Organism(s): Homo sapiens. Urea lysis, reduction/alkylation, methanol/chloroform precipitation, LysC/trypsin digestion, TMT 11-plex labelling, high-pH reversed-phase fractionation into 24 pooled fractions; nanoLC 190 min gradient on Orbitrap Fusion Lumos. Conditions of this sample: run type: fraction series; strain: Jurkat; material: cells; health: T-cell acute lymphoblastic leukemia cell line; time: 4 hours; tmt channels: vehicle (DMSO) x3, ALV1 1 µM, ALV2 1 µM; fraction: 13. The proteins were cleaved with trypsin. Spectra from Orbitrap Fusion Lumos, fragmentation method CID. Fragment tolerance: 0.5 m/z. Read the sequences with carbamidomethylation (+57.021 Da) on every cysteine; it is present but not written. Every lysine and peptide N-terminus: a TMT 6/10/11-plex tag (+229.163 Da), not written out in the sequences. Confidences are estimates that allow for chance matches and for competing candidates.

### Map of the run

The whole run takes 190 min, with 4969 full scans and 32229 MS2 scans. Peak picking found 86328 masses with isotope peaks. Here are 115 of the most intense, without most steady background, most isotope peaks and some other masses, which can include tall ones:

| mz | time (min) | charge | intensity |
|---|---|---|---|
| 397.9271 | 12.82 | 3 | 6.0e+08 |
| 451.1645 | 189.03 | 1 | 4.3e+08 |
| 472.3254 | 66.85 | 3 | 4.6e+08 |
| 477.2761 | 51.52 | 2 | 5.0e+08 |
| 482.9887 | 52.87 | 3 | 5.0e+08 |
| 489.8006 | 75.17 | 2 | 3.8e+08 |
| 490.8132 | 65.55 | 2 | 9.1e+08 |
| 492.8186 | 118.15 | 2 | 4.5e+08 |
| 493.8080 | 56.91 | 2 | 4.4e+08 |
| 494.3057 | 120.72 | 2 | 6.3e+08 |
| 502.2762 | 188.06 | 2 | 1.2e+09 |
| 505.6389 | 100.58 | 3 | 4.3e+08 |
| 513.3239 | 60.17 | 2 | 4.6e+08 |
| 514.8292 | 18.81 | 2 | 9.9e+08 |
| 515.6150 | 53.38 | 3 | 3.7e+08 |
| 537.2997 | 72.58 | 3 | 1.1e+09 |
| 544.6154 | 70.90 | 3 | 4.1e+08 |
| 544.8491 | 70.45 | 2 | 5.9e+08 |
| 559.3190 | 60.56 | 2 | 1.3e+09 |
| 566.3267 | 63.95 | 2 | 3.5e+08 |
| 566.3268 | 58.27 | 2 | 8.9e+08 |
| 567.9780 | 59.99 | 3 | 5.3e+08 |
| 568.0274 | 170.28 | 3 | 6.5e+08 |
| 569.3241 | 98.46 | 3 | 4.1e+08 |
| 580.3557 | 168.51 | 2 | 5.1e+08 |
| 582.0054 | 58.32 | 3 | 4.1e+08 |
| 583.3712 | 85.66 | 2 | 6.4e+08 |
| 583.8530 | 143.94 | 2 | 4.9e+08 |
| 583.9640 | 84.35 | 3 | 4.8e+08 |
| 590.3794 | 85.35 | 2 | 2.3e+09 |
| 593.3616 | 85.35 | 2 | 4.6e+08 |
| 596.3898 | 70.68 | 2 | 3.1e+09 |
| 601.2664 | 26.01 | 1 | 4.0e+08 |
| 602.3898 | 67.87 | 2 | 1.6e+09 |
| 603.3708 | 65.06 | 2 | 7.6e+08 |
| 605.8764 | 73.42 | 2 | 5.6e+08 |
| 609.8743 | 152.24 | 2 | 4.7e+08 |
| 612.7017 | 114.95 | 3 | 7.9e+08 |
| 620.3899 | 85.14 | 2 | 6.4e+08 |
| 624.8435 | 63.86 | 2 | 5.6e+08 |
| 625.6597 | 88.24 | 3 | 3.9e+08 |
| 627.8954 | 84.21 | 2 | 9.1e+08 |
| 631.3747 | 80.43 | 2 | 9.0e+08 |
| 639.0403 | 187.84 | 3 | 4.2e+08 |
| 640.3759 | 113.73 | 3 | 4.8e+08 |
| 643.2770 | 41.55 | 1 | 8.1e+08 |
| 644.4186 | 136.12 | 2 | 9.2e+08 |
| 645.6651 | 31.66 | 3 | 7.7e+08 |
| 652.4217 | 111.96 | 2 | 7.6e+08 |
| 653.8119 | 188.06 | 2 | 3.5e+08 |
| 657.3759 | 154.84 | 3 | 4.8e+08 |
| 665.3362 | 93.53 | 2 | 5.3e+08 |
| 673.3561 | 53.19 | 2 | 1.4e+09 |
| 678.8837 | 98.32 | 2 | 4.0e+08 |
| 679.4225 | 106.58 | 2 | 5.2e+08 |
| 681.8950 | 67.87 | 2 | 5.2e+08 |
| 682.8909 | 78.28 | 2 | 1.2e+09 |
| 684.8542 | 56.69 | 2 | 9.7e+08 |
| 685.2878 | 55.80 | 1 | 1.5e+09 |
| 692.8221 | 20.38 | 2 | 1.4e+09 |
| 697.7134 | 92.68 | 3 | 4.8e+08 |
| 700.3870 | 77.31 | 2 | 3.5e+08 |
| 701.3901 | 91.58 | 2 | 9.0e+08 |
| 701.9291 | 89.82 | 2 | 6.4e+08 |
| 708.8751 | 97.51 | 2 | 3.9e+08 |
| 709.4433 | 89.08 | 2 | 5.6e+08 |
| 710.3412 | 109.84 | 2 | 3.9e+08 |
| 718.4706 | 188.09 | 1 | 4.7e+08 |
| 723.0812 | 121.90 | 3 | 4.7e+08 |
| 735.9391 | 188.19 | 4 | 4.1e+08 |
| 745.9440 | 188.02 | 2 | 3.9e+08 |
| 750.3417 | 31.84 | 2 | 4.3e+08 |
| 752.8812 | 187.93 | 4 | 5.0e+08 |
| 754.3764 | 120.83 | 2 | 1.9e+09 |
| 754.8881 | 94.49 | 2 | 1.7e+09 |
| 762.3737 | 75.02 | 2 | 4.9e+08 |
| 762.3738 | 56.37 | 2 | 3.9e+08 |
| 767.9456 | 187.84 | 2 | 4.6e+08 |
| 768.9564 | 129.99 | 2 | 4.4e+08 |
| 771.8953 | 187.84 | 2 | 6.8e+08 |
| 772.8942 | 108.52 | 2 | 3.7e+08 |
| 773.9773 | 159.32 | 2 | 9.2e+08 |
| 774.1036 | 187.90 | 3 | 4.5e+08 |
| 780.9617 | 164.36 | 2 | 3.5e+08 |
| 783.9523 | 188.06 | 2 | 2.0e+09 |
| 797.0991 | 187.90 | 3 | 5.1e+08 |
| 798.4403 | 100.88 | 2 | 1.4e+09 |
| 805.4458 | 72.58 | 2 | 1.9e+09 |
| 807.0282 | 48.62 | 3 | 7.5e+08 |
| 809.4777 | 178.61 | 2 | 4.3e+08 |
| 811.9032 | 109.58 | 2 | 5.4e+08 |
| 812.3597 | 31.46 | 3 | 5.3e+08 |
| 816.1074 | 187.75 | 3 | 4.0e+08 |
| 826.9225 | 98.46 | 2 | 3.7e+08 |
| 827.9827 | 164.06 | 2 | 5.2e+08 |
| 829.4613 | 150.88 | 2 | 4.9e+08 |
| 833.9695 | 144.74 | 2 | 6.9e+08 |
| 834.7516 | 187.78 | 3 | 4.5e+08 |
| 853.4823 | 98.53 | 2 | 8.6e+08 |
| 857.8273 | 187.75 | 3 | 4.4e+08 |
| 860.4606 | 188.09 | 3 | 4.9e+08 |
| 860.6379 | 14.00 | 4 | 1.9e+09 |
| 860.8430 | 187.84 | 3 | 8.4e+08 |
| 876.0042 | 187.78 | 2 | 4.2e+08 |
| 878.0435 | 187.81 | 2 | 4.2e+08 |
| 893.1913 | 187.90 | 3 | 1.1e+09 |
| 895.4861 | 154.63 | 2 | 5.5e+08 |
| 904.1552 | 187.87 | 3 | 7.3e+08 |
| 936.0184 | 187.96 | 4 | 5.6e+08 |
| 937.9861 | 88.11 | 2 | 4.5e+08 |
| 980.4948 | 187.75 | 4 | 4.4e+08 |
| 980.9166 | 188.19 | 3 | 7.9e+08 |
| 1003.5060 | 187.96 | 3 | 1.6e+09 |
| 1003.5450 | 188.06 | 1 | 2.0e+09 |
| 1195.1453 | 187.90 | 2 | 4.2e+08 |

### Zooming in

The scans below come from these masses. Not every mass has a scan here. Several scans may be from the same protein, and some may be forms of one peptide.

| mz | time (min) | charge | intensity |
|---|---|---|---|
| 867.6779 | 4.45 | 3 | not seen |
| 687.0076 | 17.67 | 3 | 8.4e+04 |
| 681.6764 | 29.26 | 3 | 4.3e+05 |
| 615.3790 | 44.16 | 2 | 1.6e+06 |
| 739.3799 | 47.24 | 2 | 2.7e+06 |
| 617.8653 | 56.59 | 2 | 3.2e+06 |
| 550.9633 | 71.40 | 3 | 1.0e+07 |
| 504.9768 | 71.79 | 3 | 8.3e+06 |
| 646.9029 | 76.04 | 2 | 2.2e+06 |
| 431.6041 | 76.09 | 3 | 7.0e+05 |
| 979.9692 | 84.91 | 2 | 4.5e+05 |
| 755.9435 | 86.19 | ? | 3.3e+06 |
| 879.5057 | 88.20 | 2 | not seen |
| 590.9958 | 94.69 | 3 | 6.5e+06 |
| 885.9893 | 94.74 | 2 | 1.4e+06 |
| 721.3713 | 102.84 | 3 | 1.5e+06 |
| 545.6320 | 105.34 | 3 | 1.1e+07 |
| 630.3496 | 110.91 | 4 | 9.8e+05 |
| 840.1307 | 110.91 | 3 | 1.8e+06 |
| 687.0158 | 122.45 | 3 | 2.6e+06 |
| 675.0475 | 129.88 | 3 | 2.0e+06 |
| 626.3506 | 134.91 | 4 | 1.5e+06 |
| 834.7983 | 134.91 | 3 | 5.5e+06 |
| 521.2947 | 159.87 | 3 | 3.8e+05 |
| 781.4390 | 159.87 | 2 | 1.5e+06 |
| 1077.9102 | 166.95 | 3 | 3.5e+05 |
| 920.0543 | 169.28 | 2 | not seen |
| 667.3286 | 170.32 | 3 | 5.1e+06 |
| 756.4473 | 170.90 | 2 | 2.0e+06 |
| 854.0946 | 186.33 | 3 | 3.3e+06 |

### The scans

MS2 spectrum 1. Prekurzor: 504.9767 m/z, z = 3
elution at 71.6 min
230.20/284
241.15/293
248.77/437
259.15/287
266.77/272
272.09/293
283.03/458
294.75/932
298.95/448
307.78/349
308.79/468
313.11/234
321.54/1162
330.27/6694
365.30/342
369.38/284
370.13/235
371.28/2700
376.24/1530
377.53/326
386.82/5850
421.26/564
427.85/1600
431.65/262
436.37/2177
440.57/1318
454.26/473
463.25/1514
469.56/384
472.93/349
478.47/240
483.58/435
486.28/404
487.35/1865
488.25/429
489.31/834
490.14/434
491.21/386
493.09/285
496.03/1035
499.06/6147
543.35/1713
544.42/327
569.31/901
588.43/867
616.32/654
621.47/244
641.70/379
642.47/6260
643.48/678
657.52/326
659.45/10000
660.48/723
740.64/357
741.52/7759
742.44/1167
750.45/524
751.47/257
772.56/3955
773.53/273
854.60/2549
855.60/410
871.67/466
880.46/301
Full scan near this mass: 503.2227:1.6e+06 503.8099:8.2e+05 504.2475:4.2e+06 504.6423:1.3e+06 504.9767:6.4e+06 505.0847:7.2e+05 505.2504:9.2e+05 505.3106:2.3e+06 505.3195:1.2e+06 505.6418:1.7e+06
Interpretation: AVSTAIVHEK (50%); else AVSTIAVHEK (25%)
The order of two neighbouring residues is in doubt.
Interpreted peaks, assuming the first: 294.75 b4^2+, 321.54 b5-H2O^2+ or y3^2+, 330.27 b5^2+, 371.28 y4^2+, 376.24 y1, 386.82 b6^2+, 427.85 y5^2+, 436.37 b7^2+, 463.25 y6^2+, 487.35 b3, 488.25 b3 isotope, 496.03 b8-H2O^2+, 499.06 precursor-H2O^3+, 569.31 b9^2+, 588.43 b4, 642.47 y3, 643.48 y3 isotope, 659.45 b5, 660.48 b5 isotope, 741.52 y4, 742.44 y4 isotope, 772.56 b6, 773.53 b6 isotope, 854.60 y5, 855.60 y5 isotope, 871.67 b7

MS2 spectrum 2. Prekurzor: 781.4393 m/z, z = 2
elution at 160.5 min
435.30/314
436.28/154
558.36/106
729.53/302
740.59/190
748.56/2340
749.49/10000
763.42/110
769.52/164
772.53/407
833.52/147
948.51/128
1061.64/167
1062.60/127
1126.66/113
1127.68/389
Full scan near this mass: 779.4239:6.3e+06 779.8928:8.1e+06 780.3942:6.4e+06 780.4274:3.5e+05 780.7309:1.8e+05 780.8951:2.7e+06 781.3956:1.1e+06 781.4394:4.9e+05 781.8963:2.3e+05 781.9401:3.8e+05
Interpretation: SALLDFYM[Oxidation]K (90%)
Interpreted peaks: 729.53 b5, 772.53 precursor-H2O^2+

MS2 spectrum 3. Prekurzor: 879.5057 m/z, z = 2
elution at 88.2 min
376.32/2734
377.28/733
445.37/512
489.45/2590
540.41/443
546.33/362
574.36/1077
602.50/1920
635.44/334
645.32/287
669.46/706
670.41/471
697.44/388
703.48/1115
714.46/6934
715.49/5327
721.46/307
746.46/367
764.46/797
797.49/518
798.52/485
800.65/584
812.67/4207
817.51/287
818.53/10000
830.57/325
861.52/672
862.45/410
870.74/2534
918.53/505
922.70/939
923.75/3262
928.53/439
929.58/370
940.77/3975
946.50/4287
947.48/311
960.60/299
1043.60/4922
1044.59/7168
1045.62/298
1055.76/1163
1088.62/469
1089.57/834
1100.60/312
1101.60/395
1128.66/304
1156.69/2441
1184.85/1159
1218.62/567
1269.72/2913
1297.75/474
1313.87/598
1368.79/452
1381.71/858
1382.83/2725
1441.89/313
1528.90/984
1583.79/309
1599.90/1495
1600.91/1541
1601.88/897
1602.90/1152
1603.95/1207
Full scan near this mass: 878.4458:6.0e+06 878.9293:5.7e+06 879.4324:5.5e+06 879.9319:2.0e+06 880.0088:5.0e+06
Interpretation: SQEEDQPIIIK (99%)
Interpreted peaks: 376.32 y1, 377.28 y1 isotope, 445.37 b2, 489.45 y2, 546.33 a3, 574.36 b3, 602.50 y3, 703.48 b4, 721.46 y10^2+, 812.67 y5, 818.53 b5, 870.74 precursor-H2O^2+, 918.53 a6, 922.70 y6-H2O, 928.53 b6-H2O, 940.77 y6, 946.50 b6, 947.48 b6 isotope, 1043.60 b7, 1055.76 y7, 1128.66 a8, 1156.69 b8, 1184.85 y8, 1269.72 b9, 1313.87 y9, 1382.83 b10, 1441.89 y10

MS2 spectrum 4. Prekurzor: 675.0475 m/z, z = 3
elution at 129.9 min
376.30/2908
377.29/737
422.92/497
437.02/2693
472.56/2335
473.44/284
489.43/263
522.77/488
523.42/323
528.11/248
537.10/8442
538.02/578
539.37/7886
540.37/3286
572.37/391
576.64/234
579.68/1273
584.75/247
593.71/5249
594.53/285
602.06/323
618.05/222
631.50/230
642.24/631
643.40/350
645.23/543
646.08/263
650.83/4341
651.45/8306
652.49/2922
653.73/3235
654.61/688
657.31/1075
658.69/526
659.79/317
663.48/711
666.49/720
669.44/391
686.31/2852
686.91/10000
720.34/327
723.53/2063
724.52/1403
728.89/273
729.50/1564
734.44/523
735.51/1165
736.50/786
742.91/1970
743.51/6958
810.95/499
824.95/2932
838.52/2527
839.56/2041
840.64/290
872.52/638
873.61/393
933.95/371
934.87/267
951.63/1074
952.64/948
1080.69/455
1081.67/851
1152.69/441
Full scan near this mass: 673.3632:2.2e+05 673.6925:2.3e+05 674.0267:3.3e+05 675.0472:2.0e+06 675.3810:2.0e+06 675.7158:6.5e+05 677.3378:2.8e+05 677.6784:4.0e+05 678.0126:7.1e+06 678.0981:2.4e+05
Interpretation: TQLYHAEIDALYK (99%)
Interpreted peaks: 376.30 y1, 377.29 y1 isotope, 437.02 b5^2+, 472.56 b6^2+, 537.10 b7^2+, 539.37 y2, 540.37 y2 isotope, 572.37 b3, 593.71 b8^2+, 650.83 b9^2+, 652.49 y3, 686.31 b10^2+, 723.53 y4, 735.51 b4, 742.91 b11^2+, 838.52 y5, 872.52 b5, 873.61 b5 isotope, 951.63 y6, 1080.69 y7

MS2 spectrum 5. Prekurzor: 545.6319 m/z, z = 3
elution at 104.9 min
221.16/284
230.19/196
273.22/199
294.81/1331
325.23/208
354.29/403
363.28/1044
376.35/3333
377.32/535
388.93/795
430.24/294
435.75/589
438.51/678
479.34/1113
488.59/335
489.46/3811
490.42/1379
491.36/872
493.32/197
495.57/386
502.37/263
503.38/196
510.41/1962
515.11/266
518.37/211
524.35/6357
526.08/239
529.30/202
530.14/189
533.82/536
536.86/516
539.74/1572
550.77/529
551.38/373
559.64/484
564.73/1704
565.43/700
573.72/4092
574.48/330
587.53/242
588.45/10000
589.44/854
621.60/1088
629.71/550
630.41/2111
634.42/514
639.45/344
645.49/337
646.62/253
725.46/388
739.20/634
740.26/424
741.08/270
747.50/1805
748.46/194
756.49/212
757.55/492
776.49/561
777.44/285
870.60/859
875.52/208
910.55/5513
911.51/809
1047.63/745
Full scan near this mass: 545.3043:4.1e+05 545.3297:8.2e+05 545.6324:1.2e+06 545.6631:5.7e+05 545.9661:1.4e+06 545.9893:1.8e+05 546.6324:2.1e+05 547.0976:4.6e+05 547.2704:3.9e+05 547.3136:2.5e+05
Interpretation: LCMLYHPDK (99%)
Interpreted peaks: 294.81 y3^2+, 363.28 y4^2+, 376.35 y1, 377.32 y1 isotope, 491.36 y2, 524.35 b6^2+, 539.74 precursor-H2O^3+, 588.45 y3, 589.44 y3 isotope, 621.60 b8-H2O^2+, 630.41 b8^2+, 634.42 b3, 725.46 y4, 747.50 b4, 748.46 b4 isotope, 910.55 b5, 911.51 b5 isotope, 1047.63 b6

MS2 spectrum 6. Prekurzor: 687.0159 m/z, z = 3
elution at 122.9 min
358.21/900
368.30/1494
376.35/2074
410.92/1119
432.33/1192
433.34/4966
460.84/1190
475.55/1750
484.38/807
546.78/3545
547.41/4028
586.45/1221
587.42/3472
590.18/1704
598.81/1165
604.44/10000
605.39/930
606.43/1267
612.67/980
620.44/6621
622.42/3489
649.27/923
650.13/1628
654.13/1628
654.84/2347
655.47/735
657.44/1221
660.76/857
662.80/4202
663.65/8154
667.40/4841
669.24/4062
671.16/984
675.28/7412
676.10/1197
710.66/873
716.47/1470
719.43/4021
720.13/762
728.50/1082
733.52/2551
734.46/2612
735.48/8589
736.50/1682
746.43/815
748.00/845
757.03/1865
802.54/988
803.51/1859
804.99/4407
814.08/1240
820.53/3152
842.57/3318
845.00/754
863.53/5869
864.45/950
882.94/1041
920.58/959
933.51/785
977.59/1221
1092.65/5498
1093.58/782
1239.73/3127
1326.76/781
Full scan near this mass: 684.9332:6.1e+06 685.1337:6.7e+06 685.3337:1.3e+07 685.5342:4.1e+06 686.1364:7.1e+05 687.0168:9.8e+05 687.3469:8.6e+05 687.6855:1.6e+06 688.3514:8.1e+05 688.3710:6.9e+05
Interpretation: NFMIQGGDFSEGNGK (99%)
Interpreted peaks: 376.35 y1, 410.92 y6^2+, 433.34 y2, 484.38 y7^2+, 546.78 b8^2+, 547.41 y3, 586.45 y4-H2O, 587.42 y4-NH3, 598.81 y10^2+, 604.44 y4, 620.44 b9^2+, 622.42 b3, 662.80 y11^2+, 716.47 y5-NH3, 719.43 y12^2+, 728.50 b11^2+, 733.52 y5, 735.48 b4, 736.50 b4 isotope, 748.00 b12-H2O^2+, 757.03 b12^2+, 802.54 y6-H2O, 803.51 y6-NH3, 804.99 b13-H2O^2+, 814.08 b13^2+, 820.53 y6, 842.57 b14^2+, 863.53 b5, 864.45 b5 isotope, 920.58 b6, 977.59 b7, 1092.65 b8, 1093.58 b8 isotope, 1239.73 b9, 1326.76 b10

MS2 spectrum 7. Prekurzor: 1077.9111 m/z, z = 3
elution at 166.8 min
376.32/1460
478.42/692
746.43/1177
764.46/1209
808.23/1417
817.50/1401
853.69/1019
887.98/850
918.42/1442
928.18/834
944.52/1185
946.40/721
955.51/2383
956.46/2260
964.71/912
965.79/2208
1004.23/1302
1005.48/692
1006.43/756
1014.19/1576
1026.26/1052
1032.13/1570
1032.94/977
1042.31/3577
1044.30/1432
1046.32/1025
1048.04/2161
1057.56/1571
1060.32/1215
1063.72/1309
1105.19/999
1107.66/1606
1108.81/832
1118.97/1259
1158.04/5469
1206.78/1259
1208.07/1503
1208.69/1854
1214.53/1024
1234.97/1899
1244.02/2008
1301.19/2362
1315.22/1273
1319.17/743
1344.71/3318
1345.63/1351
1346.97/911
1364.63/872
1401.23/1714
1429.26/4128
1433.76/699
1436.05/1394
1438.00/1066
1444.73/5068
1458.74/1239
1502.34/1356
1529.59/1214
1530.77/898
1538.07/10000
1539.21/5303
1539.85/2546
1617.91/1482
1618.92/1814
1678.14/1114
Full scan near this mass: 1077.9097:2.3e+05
Interpretation: DSLSNATPCAVLRPSGAVVTLECVEK (99%)
Interpreted peaks: 376.32 y1, 746.43 b5, 764.46 y4, 808.23 b13^2+, 817.50 b6, 887.98 y14^2+, 918.42 b7, 944.52 y15^2+, 1006.43 y6, 1107.66 y7, 1108.81 y7 isotope, 1158.04 y19^2+, 1206.78 y8, 1208.07 y20^2+, 1234.97 b22^2+ or y21-H2O^2+, 1244.02 y21^2+, 1364.63 b24^2+, 1401.23 y24^2+, 1433.76 y11, 1444.73 y25^2+, 1458.74 b12, 1617.91 y13, 1618.92 y13 isotope

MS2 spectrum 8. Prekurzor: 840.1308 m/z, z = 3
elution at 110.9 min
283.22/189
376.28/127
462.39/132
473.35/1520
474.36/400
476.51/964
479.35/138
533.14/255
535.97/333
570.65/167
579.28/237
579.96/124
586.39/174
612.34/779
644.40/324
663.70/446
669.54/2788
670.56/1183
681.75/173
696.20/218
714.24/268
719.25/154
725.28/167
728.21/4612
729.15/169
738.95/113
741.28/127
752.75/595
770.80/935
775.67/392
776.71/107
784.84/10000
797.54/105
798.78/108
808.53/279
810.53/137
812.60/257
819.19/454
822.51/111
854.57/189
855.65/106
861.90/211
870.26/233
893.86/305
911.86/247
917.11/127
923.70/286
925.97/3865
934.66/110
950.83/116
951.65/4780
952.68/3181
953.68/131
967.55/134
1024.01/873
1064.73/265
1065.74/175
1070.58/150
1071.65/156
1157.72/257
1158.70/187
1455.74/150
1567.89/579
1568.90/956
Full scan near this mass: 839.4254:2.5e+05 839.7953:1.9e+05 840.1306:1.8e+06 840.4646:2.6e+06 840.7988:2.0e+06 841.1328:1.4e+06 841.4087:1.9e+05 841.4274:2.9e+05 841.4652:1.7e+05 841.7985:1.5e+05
Interpretation: NLESHLM[Oxidation]SPAEIPGQPVPK (99%)
Interpreted peaks: 473.35 y2, 474.36 y2 isotope, 476.51 y7^2+, 533.14 y8^2+, 535.97 b7^2+, 579.28 b8^2+, 663.70 b10^2+, 669.54 y4, 670.56 y4 isotope, 728.21 b11^2+, 775.67 b12-H2O^2+, 784.84 b12^2+, 810.53 b5, 951.65 y7, 952.68 y7 isotope, 1024.01 b17^2+, 1064.73 y8, 1065.74 y8 isotope, 1157.72 b8, 1158.70 b8 isotope, 1567.89 b12

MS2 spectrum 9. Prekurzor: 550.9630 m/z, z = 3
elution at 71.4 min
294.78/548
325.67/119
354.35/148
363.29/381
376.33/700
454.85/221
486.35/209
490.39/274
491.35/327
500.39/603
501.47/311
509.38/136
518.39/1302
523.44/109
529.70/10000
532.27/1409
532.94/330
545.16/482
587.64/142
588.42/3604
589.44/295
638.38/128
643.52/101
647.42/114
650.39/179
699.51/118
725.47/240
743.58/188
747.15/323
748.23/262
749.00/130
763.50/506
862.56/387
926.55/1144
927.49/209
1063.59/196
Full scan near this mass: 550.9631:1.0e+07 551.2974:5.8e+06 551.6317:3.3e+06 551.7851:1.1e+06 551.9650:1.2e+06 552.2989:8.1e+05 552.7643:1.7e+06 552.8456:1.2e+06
Relative to scan 5, this peptide measures about 15.99 Da heavier. The peaks in common include scan 5's y1, y2, y3, y3^2+, y4 and y4^2+. Moved by the same mass, divided by the ion's charge: scan 5's b3 to 650.39, b4 to 763.50, b5 to 926.55, b6 to 1063.59, b6^2+ to 532.27.
Interpretation: LCM[Oxidation]LYHPDK (99%)
Interpreted peaks: 294.78 y3^2+, 363.29 y4^2+, 376.33 y1, 454.85 b5-H2O^2+, 491.35 y2, 532.27 b6^2+, 545.16 precursor-H2O^3+, 588.42 y3, 589.44 y3 isotope, 650.39 b3, 725.47 y4, 763.50 b4, 926.55 b5, 927.49 b5 isotope, 1063.59 b6

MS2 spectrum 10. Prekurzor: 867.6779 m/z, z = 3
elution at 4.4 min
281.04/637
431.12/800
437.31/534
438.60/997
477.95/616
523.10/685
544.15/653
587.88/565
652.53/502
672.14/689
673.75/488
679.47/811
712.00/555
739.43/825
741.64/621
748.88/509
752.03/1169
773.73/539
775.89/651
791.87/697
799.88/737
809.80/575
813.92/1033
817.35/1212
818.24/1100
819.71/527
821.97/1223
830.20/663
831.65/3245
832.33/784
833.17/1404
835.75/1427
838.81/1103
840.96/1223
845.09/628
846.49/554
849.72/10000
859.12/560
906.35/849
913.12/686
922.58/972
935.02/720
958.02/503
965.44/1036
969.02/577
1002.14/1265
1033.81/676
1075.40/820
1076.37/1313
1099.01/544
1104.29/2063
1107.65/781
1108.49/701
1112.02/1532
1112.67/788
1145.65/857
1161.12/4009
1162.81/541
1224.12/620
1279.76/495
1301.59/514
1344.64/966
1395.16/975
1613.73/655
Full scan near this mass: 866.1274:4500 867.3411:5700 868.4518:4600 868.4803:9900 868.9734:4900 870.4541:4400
Interpretation: no peptide assigned

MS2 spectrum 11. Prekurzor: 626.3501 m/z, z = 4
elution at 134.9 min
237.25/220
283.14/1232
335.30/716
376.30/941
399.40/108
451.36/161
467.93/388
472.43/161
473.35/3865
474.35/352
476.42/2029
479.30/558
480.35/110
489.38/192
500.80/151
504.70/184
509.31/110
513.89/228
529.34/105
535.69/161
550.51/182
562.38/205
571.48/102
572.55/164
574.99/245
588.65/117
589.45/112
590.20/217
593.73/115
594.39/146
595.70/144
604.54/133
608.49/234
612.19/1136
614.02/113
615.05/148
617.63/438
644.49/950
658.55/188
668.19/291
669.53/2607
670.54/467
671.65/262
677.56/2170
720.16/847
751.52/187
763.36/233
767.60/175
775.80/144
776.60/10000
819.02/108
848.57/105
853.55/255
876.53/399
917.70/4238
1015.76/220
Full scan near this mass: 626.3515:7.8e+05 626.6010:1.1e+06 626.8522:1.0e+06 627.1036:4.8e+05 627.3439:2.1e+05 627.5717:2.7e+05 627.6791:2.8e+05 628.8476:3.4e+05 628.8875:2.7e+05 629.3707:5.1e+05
Compared with scan 8, the neutral mass is about 16.00 Da lighter. Recurring here: scan 8's y2, y4 and y7^2+. Shifted by that mass, divided by the ion's charge: scan 8's b11^2+ to 720.16, b12^2+ to 776.60, b17^2+ to 1015.76.
Interpretation: NLESHLMSPAEIPGQPVPK (90%)
Interpreted peaks: 237.25 y2^2+, 335.30 y4^2+, 376.30 y1, 473.35 y2, 474.35 y2 isotope, 476.42 y7^2+, 669.53 y4, 670.54 y4 isotope, 720.16 b11^2+, 776.60 b12^2+, 853.55 b14^2+, 917.70 b15^2+, 1015.76 b17^2+

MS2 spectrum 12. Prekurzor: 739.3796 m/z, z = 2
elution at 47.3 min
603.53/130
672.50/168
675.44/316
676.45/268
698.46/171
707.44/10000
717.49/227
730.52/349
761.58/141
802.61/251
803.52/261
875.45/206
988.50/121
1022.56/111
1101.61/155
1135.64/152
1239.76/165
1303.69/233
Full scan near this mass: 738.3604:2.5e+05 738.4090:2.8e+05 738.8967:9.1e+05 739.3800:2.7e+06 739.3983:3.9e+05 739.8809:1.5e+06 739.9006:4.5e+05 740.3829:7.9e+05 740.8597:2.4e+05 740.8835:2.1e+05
Interpretation: M[Oxidation]LLSAPSENDR (90%)
Interpreted peaks: 672.50 b4-H2O, 717.49 y6, 730.52 precursor-H2O^2+, 761.58 b5, 875.45 y8, 1303.69 b10

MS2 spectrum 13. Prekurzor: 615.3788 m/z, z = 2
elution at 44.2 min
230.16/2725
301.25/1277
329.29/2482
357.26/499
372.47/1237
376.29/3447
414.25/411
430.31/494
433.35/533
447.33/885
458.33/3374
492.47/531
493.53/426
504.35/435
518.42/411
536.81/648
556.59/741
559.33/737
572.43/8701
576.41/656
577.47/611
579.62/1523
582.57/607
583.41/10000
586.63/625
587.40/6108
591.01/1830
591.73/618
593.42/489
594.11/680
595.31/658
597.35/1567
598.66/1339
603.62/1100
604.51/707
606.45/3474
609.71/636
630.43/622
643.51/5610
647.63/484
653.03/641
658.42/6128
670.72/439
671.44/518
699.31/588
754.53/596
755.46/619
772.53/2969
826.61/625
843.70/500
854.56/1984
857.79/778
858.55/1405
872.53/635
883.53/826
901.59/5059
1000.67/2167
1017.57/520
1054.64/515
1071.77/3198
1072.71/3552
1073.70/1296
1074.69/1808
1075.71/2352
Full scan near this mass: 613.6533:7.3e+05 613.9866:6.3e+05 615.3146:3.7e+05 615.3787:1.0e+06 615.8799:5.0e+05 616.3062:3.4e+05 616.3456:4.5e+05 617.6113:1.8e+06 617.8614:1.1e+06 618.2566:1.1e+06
Interpretation: VEEAPVK (99%)
Interpreted peaks: 301.25 a1, 329.29 b1, 376.29 y1, 430.31 a2, 458.33 b2, 559.33 a3, 572.43 y3, 587.40 b3, 606.45 precursor-H2O^2+, 630.43 a4, 643.51 y4, 658.42 b4, 754.53 y5-H2O, 772.53 y5, 826.61 a6, 854.56 b6, 883.53 y6-H2O, 901.59 y6

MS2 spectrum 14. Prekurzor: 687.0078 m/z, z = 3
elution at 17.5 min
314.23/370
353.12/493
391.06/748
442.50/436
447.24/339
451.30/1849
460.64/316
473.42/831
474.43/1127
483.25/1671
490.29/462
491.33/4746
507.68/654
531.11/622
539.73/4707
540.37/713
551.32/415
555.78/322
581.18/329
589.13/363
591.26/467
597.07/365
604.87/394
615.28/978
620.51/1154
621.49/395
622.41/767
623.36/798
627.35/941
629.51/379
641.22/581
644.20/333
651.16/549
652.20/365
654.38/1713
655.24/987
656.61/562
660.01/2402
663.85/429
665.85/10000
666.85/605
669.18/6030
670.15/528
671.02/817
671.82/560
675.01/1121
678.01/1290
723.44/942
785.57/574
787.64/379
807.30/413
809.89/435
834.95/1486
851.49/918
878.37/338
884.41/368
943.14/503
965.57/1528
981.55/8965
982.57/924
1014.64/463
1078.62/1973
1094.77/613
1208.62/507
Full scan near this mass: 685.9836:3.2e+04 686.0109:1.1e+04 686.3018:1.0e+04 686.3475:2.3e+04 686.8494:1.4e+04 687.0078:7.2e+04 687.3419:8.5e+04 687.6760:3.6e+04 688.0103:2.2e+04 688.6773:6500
Interpretation: SSM[Oxidation]ATQNLPEQHVSER (99%)
Interpreted peaks: 314.23 y5^2+, 490.29 y4, 491.33 y8^2+, 539.73 b8^2+, 551.32 b3, 604.87 y10^2+, 622.41 b4, 627.35 y5, 660.01 y11-H2O^2+, 669.18 y11^2+, 723.44 b5, 785.57 b12^2+, 834.95 b13^2+, 851.49 b6, 884.41 y7, 943.14 b15^2+, 965.57 b7, 981.55 y8, 982.57 y8 isotope, 1078.62 b8, 1094.77 y9, 1208.62 y10

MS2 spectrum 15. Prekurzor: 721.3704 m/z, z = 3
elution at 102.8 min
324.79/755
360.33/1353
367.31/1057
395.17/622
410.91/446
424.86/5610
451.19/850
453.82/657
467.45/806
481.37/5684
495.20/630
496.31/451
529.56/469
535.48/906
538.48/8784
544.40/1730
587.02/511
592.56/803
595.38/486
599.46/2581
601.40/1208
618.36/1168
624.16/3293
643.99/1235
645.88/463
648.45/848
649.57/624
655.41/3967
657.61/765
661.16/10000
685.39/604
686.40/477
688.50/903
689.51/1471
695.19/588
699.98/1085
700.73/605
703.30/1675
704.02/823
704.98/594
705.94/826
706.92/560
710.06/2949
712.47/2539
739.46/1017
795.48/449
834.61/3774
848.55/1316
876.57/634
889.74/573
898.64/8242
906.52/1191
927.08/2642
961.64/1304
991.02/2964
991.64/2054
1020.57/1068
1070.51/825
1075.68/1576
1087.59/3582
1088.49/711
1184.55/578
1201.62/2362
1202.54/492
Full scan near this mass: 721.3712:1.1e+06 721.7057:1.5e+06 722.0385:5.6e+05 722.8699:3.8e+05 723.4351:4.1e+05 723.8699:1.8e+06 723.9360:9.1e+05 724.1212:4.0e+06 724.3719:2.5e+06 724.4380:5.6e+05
Interpretation: HPALAEINPNHPFQGQY (99%)
Interpreted peaks: 324.79 b4^2+, 360.33 b5^2+, 367.31 b1 or y3, 424.86 b6^2+, 481.37 b7^2+, 495.20 y4, 529.56 b8-H2O^2+, 535.48 b3, 538.48 b8^2+, 544.40 y9^2+, 587.02 b9^2+, 601.40 y10^2+, 643.99 b10^2+, 648.45 b4, 661.16 b16^3+, 712.47 b11^2+, 739.46 y6, 834.61 b13^2+, 848.55 b6, 876.57 y7, 898.64 y16^2+ or b14^2+, 927.08 b15^2+, 961.64 b7, 991.02 b16^2+, 1070.51 y9-NH3, 1075.68 b8, 1087.59 y9, 1088.49 y9 isotope, 1184.55 y10-NH3, 1201.62 y10, 1202.54 y10 isotope

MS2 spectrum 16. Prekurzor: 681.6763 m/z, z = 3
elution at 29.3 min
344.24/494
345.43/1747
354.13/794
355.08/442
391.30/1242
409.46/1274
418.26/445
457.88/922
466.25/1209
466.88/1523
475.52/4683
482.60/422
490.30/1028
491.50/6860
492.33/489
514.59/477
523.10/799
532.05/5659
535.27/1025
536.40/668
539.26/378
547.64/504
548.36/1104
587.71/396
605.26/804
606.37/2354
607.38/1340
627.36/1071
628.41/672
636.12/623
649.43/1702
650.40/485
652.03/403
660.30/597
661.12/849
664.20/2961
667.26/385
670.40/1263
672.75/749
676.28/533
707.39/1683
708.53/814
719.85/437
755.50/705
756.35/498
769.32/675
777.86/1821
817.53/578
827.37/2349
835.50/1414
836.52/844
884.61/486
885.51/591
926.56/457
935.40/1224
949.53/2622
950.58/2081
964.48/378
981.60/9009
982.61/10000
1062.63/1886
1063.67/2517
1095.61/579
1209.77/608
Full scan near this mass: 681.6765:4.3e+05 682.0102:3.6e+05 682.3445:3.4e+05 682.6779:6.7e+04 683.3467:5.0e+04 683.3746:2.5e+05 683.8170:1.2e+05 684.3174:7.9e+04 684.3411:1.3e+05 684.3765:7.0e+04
Relative to scan 14, this peptide measures about 15.99 Da lighter. The peaks in common include that scan's y4, y5, y7, y8, y8^2+ and y10^2+. Shifted by that mass: that scan's b3 to 535.27, b4 to 606.37, b5 to 707.39, b6 to 835.50, b7 to 949.53.
Interpretation: SSMATQNLPEQHVSER (99%)
Interpreted peaks: 391.30 y3, 475.52 b7^2+, 490.30 y4, 491.50 y8^2+, 532.05 b8^2+, 535.27 b3, 605.26 y10^2+, 606.37 b4, 627.36 y5, 707.39 b5, 708.53 b5 isotope, 755.50 y6, 777.86 b12^2+, 817.53 b6-H2O, 827.37 b13^2+, 835.50 b6, 836.52 b6 isotope, 884.61 y7, 935.40 b15^2+, 949.53 b7, 964.48 y8-NH3, 981.60 y8, 1062.63 b8

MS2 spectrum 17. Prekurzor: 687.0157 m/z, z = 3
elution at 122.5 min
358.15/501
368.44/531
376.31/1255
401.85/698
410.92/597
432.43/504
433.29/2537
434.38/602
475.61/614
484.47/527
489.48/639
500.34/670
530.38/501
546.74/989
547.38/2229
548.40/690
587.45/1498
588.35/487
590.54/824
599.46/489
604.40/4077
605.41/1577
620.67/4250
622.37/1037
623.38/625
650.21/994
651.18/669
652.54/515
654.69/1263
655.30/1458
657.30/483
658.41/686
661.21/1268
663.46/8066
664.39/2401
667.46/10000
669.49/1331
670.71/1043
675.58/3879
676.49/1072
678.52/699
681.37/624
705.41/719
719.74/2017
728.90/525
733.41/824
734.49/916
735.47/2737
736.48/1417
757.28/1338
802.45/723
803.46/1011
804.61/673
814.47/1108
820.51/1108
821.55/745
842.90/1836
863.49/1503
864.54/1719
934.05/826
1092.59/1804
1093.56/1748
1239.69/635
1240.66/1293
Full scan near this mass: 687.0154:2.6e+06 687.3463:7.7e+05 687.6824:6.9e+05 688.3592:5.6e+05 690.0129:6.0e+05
Same precursor as scan 6 and at about the same time. The peaks in common include that scan's y1, y2, y3, y4, y5, y6, y6^2+ and y7^2+.
Interpretation: NFMIQGGDFSEGNGK (99%)
Interpreted peaks: 376.31 y1, 410.92 y6^2+, 433.29 y2, 434.38 y2 isotope, 484.47 y7^2+, 489.48 b7^2+, 530.38 y3-NH3, 546.74 b8^2+, 547.38 y3, 548.40 y3 isotope, 587.45 y4-NH3, 588.35 y4-NH3 isotope, 604.40 y4, 605.41 y4 isotope, 620.67 b9^2+, 622.37 b3, 719.74 y12^2+ or b11-H2O^2+, 733.41 y5, 735.47 b4, 736.48 b4 isotope, 757.28 b12^2+, 802.45 y6-H2O, 803.46 y6-NH3, 804.61 y6-NH3 isotope, 820.51 y6, 821.55 y6 isotope, 863.49 b5, 1092.59 b8, 1239.69 b9

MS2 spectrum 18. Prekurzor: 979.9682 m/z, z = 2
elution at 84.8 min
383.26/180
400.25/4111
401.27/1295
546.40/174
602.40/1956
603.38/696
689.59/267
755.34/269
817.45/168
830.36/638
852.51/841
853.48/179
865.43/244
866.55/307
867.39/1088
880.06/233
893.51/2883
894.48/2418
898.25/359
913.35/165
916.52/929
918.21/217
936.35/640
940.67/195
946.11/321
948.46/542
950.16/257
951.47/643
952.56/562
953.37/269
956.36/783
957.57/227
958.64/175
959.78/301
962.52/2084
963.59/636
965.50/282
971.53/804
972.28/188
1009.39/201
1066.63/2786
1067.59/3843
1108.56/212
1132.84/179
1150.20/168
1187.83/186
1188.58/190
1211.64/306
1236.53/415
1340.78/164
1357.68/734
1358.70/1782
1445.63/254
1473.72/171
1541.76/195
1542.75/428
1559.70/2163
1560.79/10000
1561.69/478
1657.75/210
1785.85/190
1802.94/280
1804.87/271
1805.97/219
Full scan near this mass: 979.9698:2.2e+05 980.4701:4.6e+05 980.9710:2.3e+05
Interpretation: GISDSYVDGSSFDPQR (75%)
Interpreted peaks: 400.25 y3, 401.27 y3 isotope, 602.40 b4, 603.38 b4 isotope, 689.59 b5, 852.51 b6, 853.48 b6 isotope, 893.51 y8, 951.47 b7, 1066.63 b8, 1357.68 y12, 1559.70 y14

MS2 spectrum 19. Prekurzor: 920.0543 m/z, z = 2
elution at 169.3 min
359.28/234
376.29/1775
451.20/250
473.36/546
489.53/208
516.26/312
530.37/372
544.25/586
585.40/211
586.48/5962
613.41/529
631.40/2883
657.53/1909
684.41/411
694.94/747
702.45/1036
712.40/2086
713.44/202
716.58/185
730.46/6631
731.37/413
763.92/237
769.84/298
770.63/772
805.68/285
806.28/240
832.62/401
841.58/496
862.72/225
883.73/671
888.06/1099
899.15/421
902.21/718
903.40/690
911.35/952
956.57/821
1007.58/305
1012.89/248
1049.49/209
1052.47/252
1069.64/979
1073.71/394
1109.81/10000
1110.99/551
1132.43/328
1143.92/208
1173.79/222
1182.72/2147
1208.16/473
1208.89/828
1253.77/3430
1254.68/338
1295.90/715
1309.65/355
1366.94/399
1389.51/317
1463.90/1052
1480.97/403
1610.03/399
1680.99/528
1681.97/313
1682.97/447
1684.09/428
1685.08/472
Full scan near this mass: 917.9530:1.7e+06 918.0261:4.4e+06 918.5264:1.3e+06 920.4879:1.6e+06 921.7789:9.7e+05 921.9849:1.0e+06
Interpretation: ENASVPELLAPIK (99%)
Interpreted peaks: 376.29 y1, 473.36 b2, 489.53 y2, 544.25 b3, 586.48 y3, 613.41 b4-H2O, 631.40 b4, 657.53 y4, 702.45 a5, 712.40 b5-H2O, 730.46 b5, 731.37 b5 isotope, 770.63 y5, 883.73 y6, 911.35 precursor-H2O^2+, 956.57 b7, 1069.64 b8, 1109.81 y8, 1110.99 y8 isotope, 1182.72 b9, 1208.89 y9, 1253.77 b10, 1254.68 b10 isotope, 1295.90 y10, 1366.94 y11, 1463.90 b12, 1480.97 y12

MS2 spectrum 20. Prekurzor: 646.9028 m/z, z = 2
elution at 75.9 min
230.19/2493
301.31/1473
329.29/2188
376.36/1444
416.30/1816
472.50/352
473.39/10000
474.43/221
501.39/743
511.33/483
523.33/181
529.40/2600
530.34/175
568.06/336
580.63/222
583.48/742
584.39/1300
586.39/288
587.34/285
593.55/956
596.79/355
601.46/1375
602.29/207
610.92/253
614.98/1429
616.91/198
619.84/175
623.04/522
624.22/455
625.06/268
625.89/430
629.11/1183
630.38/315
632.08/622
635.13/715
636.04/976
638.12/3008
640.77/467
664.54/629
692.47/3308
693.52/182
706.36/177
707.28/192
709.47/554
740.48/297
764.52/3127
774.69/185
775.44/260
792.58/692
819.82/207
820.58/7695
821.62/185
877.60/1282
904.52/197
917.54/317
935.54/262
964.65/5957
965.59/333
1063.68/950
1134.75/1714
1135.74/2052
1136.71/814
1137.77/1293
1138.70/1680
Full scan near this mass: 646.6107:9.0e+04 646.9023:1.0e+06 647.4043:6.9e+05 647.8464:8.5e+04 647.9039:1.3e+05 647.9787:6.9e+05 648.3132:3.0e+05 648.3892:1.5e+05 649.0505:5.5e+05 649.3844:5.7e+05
Interpretation: VSLYQPK (99%)
Interpreted peaks: 301.31 a1, 329.29 b1, 376.36 y1, 416.30 b2, 473.39 y2, 474.43 y2 isotope, 501.39 a3, 511.33 b3-H2O, 529.40 b3, 530.34 b3 isotope, 583.48 y3-H2O, 584.39 y3-NH3, 601.46 y3, 602.29 y3 isotope, 638.12 precursor-H2O^2+, 664.54 a4, 692.47 b4, 693.52 b4 isotope, 764.52 y4, 792.58 a5, 820.58 b5, 821.62 b5 isotope, 877.60 y5, 917.54 b6, 964.65 y6, 965.59 y6 isotope

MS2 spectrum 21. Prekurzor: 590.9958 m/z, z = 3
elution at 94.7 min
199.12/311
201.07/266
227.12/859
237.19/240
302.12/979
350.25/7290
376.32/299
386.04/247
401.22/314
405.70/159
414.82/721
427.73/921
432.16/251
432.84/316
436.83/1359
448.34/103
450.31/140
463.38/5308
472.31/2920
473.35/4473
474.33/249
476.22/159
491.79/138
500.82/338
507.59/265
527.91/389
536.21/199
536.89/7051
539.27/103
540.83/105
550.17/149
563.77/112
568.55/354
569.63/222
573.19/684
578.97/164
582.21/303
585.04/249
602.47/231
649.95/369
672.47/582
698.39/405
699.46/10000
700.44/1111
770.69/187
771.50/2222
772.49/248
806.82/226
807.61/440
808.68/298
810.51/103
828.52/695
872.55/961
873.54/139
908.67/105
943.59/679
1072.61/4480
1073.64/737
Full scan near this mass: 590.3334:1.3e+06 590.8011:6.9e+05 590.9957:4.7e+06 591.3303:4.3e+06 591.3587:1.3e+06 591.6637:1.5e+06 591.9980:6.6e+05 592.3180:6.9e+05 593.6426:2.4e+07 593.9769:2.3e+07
Interpretation: DMPVVTAEPEPK (99%)
Interpreted peaks: 237.19 y2^2+, 302.12 y3^2+, 350.25 y4^2+, 376.32 y1, 414.82 y5^2+, 427.73 b6-H2O^2+, 436.83 b6^2+, 463.38 b7-H2O^2+, 472.31 b7^2+, 473.35 y2, 474.33 y2 isotope, 500.82 y7^2+, 527.91 b8-H2O^2+, 536.89 b8^2+, 602.47 y3, 649.95 b10^2+, 672.47 b4, 698.39 b11^2+, 699.46 y4, 700.44 y4 isotope, 771.50 b5, 772.49 b5 isotope, 828.52 y5, 872.55 b6, 873.54 b6 isotope, 943.59 b7, 1072.61 b8, 1073.64 b8 isotope

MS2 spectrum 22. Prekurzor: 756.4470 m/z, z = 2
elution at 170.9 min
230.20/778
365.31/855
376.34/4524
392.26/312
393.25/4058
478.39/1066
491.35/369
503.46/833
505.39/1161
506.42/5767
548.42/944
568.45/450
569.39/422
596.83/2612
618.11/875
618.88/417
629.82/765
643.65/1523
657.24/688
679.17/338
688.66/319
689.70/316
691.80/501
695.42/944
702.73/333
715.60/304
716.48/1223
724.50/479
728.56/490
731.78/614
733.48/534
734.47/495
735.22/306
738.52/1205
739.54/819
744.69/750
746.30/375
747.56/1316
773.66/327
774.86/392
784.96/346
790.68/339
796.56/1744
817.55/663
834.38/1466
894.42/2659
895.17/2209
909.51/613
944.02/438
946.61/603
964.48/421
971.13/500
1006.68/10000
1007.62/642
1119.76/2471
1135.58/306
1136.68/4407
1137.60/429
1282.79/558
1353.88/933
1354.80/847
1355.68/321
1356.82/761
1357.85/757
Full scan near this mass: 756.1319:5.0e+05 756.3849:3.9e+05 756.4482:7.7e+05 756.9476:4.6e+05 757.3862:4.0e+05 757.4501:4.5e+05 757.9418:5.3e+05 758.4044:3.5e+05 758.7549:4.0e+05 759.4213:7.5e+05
Interpretation: YLPITFGDK (99%)
Interpreted peaks: 365.31 a1, 376.34 y1, 393.25 b1, 478.39 a2, 491.35 y2, 506.42 b2, 548.42 y3, 695.42 y4, 716.48 b4, 747.56 precursor-H2O^2+, 796.56 y5, 817.55 b5, 909.51 y6, 946.61 b6-H2O, 1006.68 y7, 1007.62 y7 isotope, 1119.76 y8, 1136.68 b8, 1137.60 b8 isotope

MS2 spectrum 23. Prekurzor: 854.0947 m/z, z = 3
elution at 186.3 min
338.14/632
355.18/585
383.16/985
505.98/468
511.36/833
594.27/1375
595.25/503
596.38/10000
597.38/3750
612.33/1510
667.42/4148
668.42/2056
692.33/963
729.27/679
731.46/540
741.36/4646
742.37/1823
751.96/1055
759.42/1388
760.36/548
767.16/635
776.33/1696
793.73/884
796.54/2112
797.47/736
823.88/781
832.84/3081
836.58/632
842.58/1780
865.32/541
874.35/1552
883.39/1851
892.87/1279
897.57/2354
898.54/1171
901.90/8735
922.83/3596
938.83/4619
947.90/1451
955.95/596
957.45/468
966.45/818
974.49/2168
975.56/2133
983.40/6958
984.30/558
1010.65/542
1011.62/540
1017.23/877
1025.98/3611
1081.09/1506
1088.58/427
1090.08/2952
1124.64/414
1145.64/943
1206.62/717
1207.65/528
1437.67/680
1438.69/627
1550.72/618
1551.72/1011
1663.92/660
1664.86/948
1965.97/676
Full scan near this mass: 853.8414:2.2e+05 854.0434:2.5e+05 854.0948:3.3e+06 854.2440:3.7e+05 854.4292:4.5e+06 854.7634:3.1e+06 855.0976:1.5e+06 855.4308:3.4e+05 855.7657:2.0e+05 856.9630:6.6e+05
Interpretation: unassigned

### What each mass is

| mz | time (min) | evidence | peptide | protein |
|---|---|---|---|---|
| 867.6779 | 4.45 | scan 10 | not assigned | - |
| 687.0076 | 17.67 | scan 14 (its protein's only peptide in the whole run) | SSM[Oxidation]ATQNLPEQHVSER | E2F5 (rests on one peptide) |
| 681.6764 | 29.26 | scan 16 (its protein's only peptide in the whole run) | SSMATQNLPEQHVSER | E2F5 (rests on one peptide) |
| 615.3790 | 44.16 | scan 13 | VEEAPVK | BOD1L1 |
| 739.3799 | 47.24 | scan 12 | M[Oxidation]LLSAPSENDR | BOD1L1 |
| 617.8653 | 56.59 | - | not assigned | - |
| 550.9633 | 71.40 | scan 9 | LCM[Oxidation]LYHPDK | DNAJC11 |
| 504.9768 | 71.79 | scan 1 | AVSTAIVHEK (only a guess) | - |
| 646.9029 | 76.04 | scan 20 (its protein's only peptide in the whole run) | VSLYQPK | DCAF10 (rests on one peptide) |
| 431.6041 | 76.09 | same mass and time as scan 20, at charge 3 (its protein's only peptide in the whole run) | VSLYQPK | DCAF10 (rests on one peptide) |
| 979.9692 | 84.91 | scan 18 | GISDSYVDGSSFDPQR (uncertain) | SRRM2, if the peptide is right |
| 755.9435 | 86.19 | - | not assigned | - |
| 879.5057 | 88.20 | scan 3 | SQEEDQPIIIK | BOD1L1 |
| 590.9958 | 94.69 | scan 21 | DMPVVTAEPEPK | NKTR |
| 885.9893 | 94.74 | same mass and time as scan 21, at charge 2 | DMPVVTAEPEPK | NKTR |
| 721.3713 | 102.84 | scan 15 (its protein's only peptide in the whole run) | HPALAEINPNHPFQGQY | AVL9 (rests on one peptide) |
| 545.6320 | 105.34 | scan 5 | LCMLYHPDK | DNAJC11 |
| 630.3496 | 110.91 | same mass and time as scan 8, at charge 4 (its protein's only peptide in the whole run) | NLESHLM[Oxidation]SPAEIPGQPVPK | EIF4ENIF1 (rests on one peptide) |
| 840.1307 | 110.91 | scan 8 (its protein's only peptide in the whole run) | NLESHLM[Oxidation]SPAEIPGQPVPK | EIF4ENIF1 (rests on one peptide) |
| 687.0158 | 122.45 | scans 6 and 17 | NFMIQGGDFSEGNGK | NKTR |
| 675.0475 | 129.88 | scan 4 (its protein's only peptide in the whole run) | TQLYHAEIDALYK | TTC13 (rests on one peptide) |
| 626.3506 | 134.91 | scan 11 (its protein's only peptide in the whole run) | NLESHLMSPAEIPGQPVPK | EIF4ENIF1 (rests on one peptide) |
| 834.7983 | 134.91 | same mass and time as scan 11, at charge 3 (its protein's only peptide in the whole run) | NLESHLMSPAEIPGQPVPK | EIF4ENIF1 (rests on one peptide) |
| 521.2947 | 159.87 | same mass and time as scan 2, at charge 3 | SALLDFYM[Oxidation]K | GCN1 |
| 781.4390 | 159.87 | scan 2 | SALLDFYM[Oxidation]K | GCN1 |
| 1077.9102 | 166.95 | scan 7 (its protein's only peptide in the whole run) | DSLSNATPCAVLRPSGAVVTLECVEK | NOSIP (rests on one peptide) |
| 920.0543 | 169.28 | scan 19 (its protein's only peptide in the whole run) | ENASVPELLAPIK | ZXDC (rests on one peptide) |
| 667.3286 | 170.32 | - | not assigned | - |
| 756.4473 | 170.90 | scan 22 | YLPITFGDK | GCN1 |
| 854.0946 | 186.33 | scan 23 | not assigned | - |

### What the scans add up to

- Scans 2 and 22: 2 peptides of Stalled ribosome sensor GCN1 (GCN1, Q92616). These scans cover residues 221-229 and 1762-1770 of its 2671 residues.
- Scans 3, 12 and 13: 3 peptides of Biorientation of chromosomes in cell division protein 1-like 1 (BOD1L1, Q8NFC6). These scans cover residues 1241-1251, 2862-2872 and 3041-3047 of its 3051 residues.
- Scans 6, 17 and 21: 2 peptides of NK-tumor recognition protein (NKTR, P30414). These scans cover residues 70-84 and 300-311 of its 1462 residues.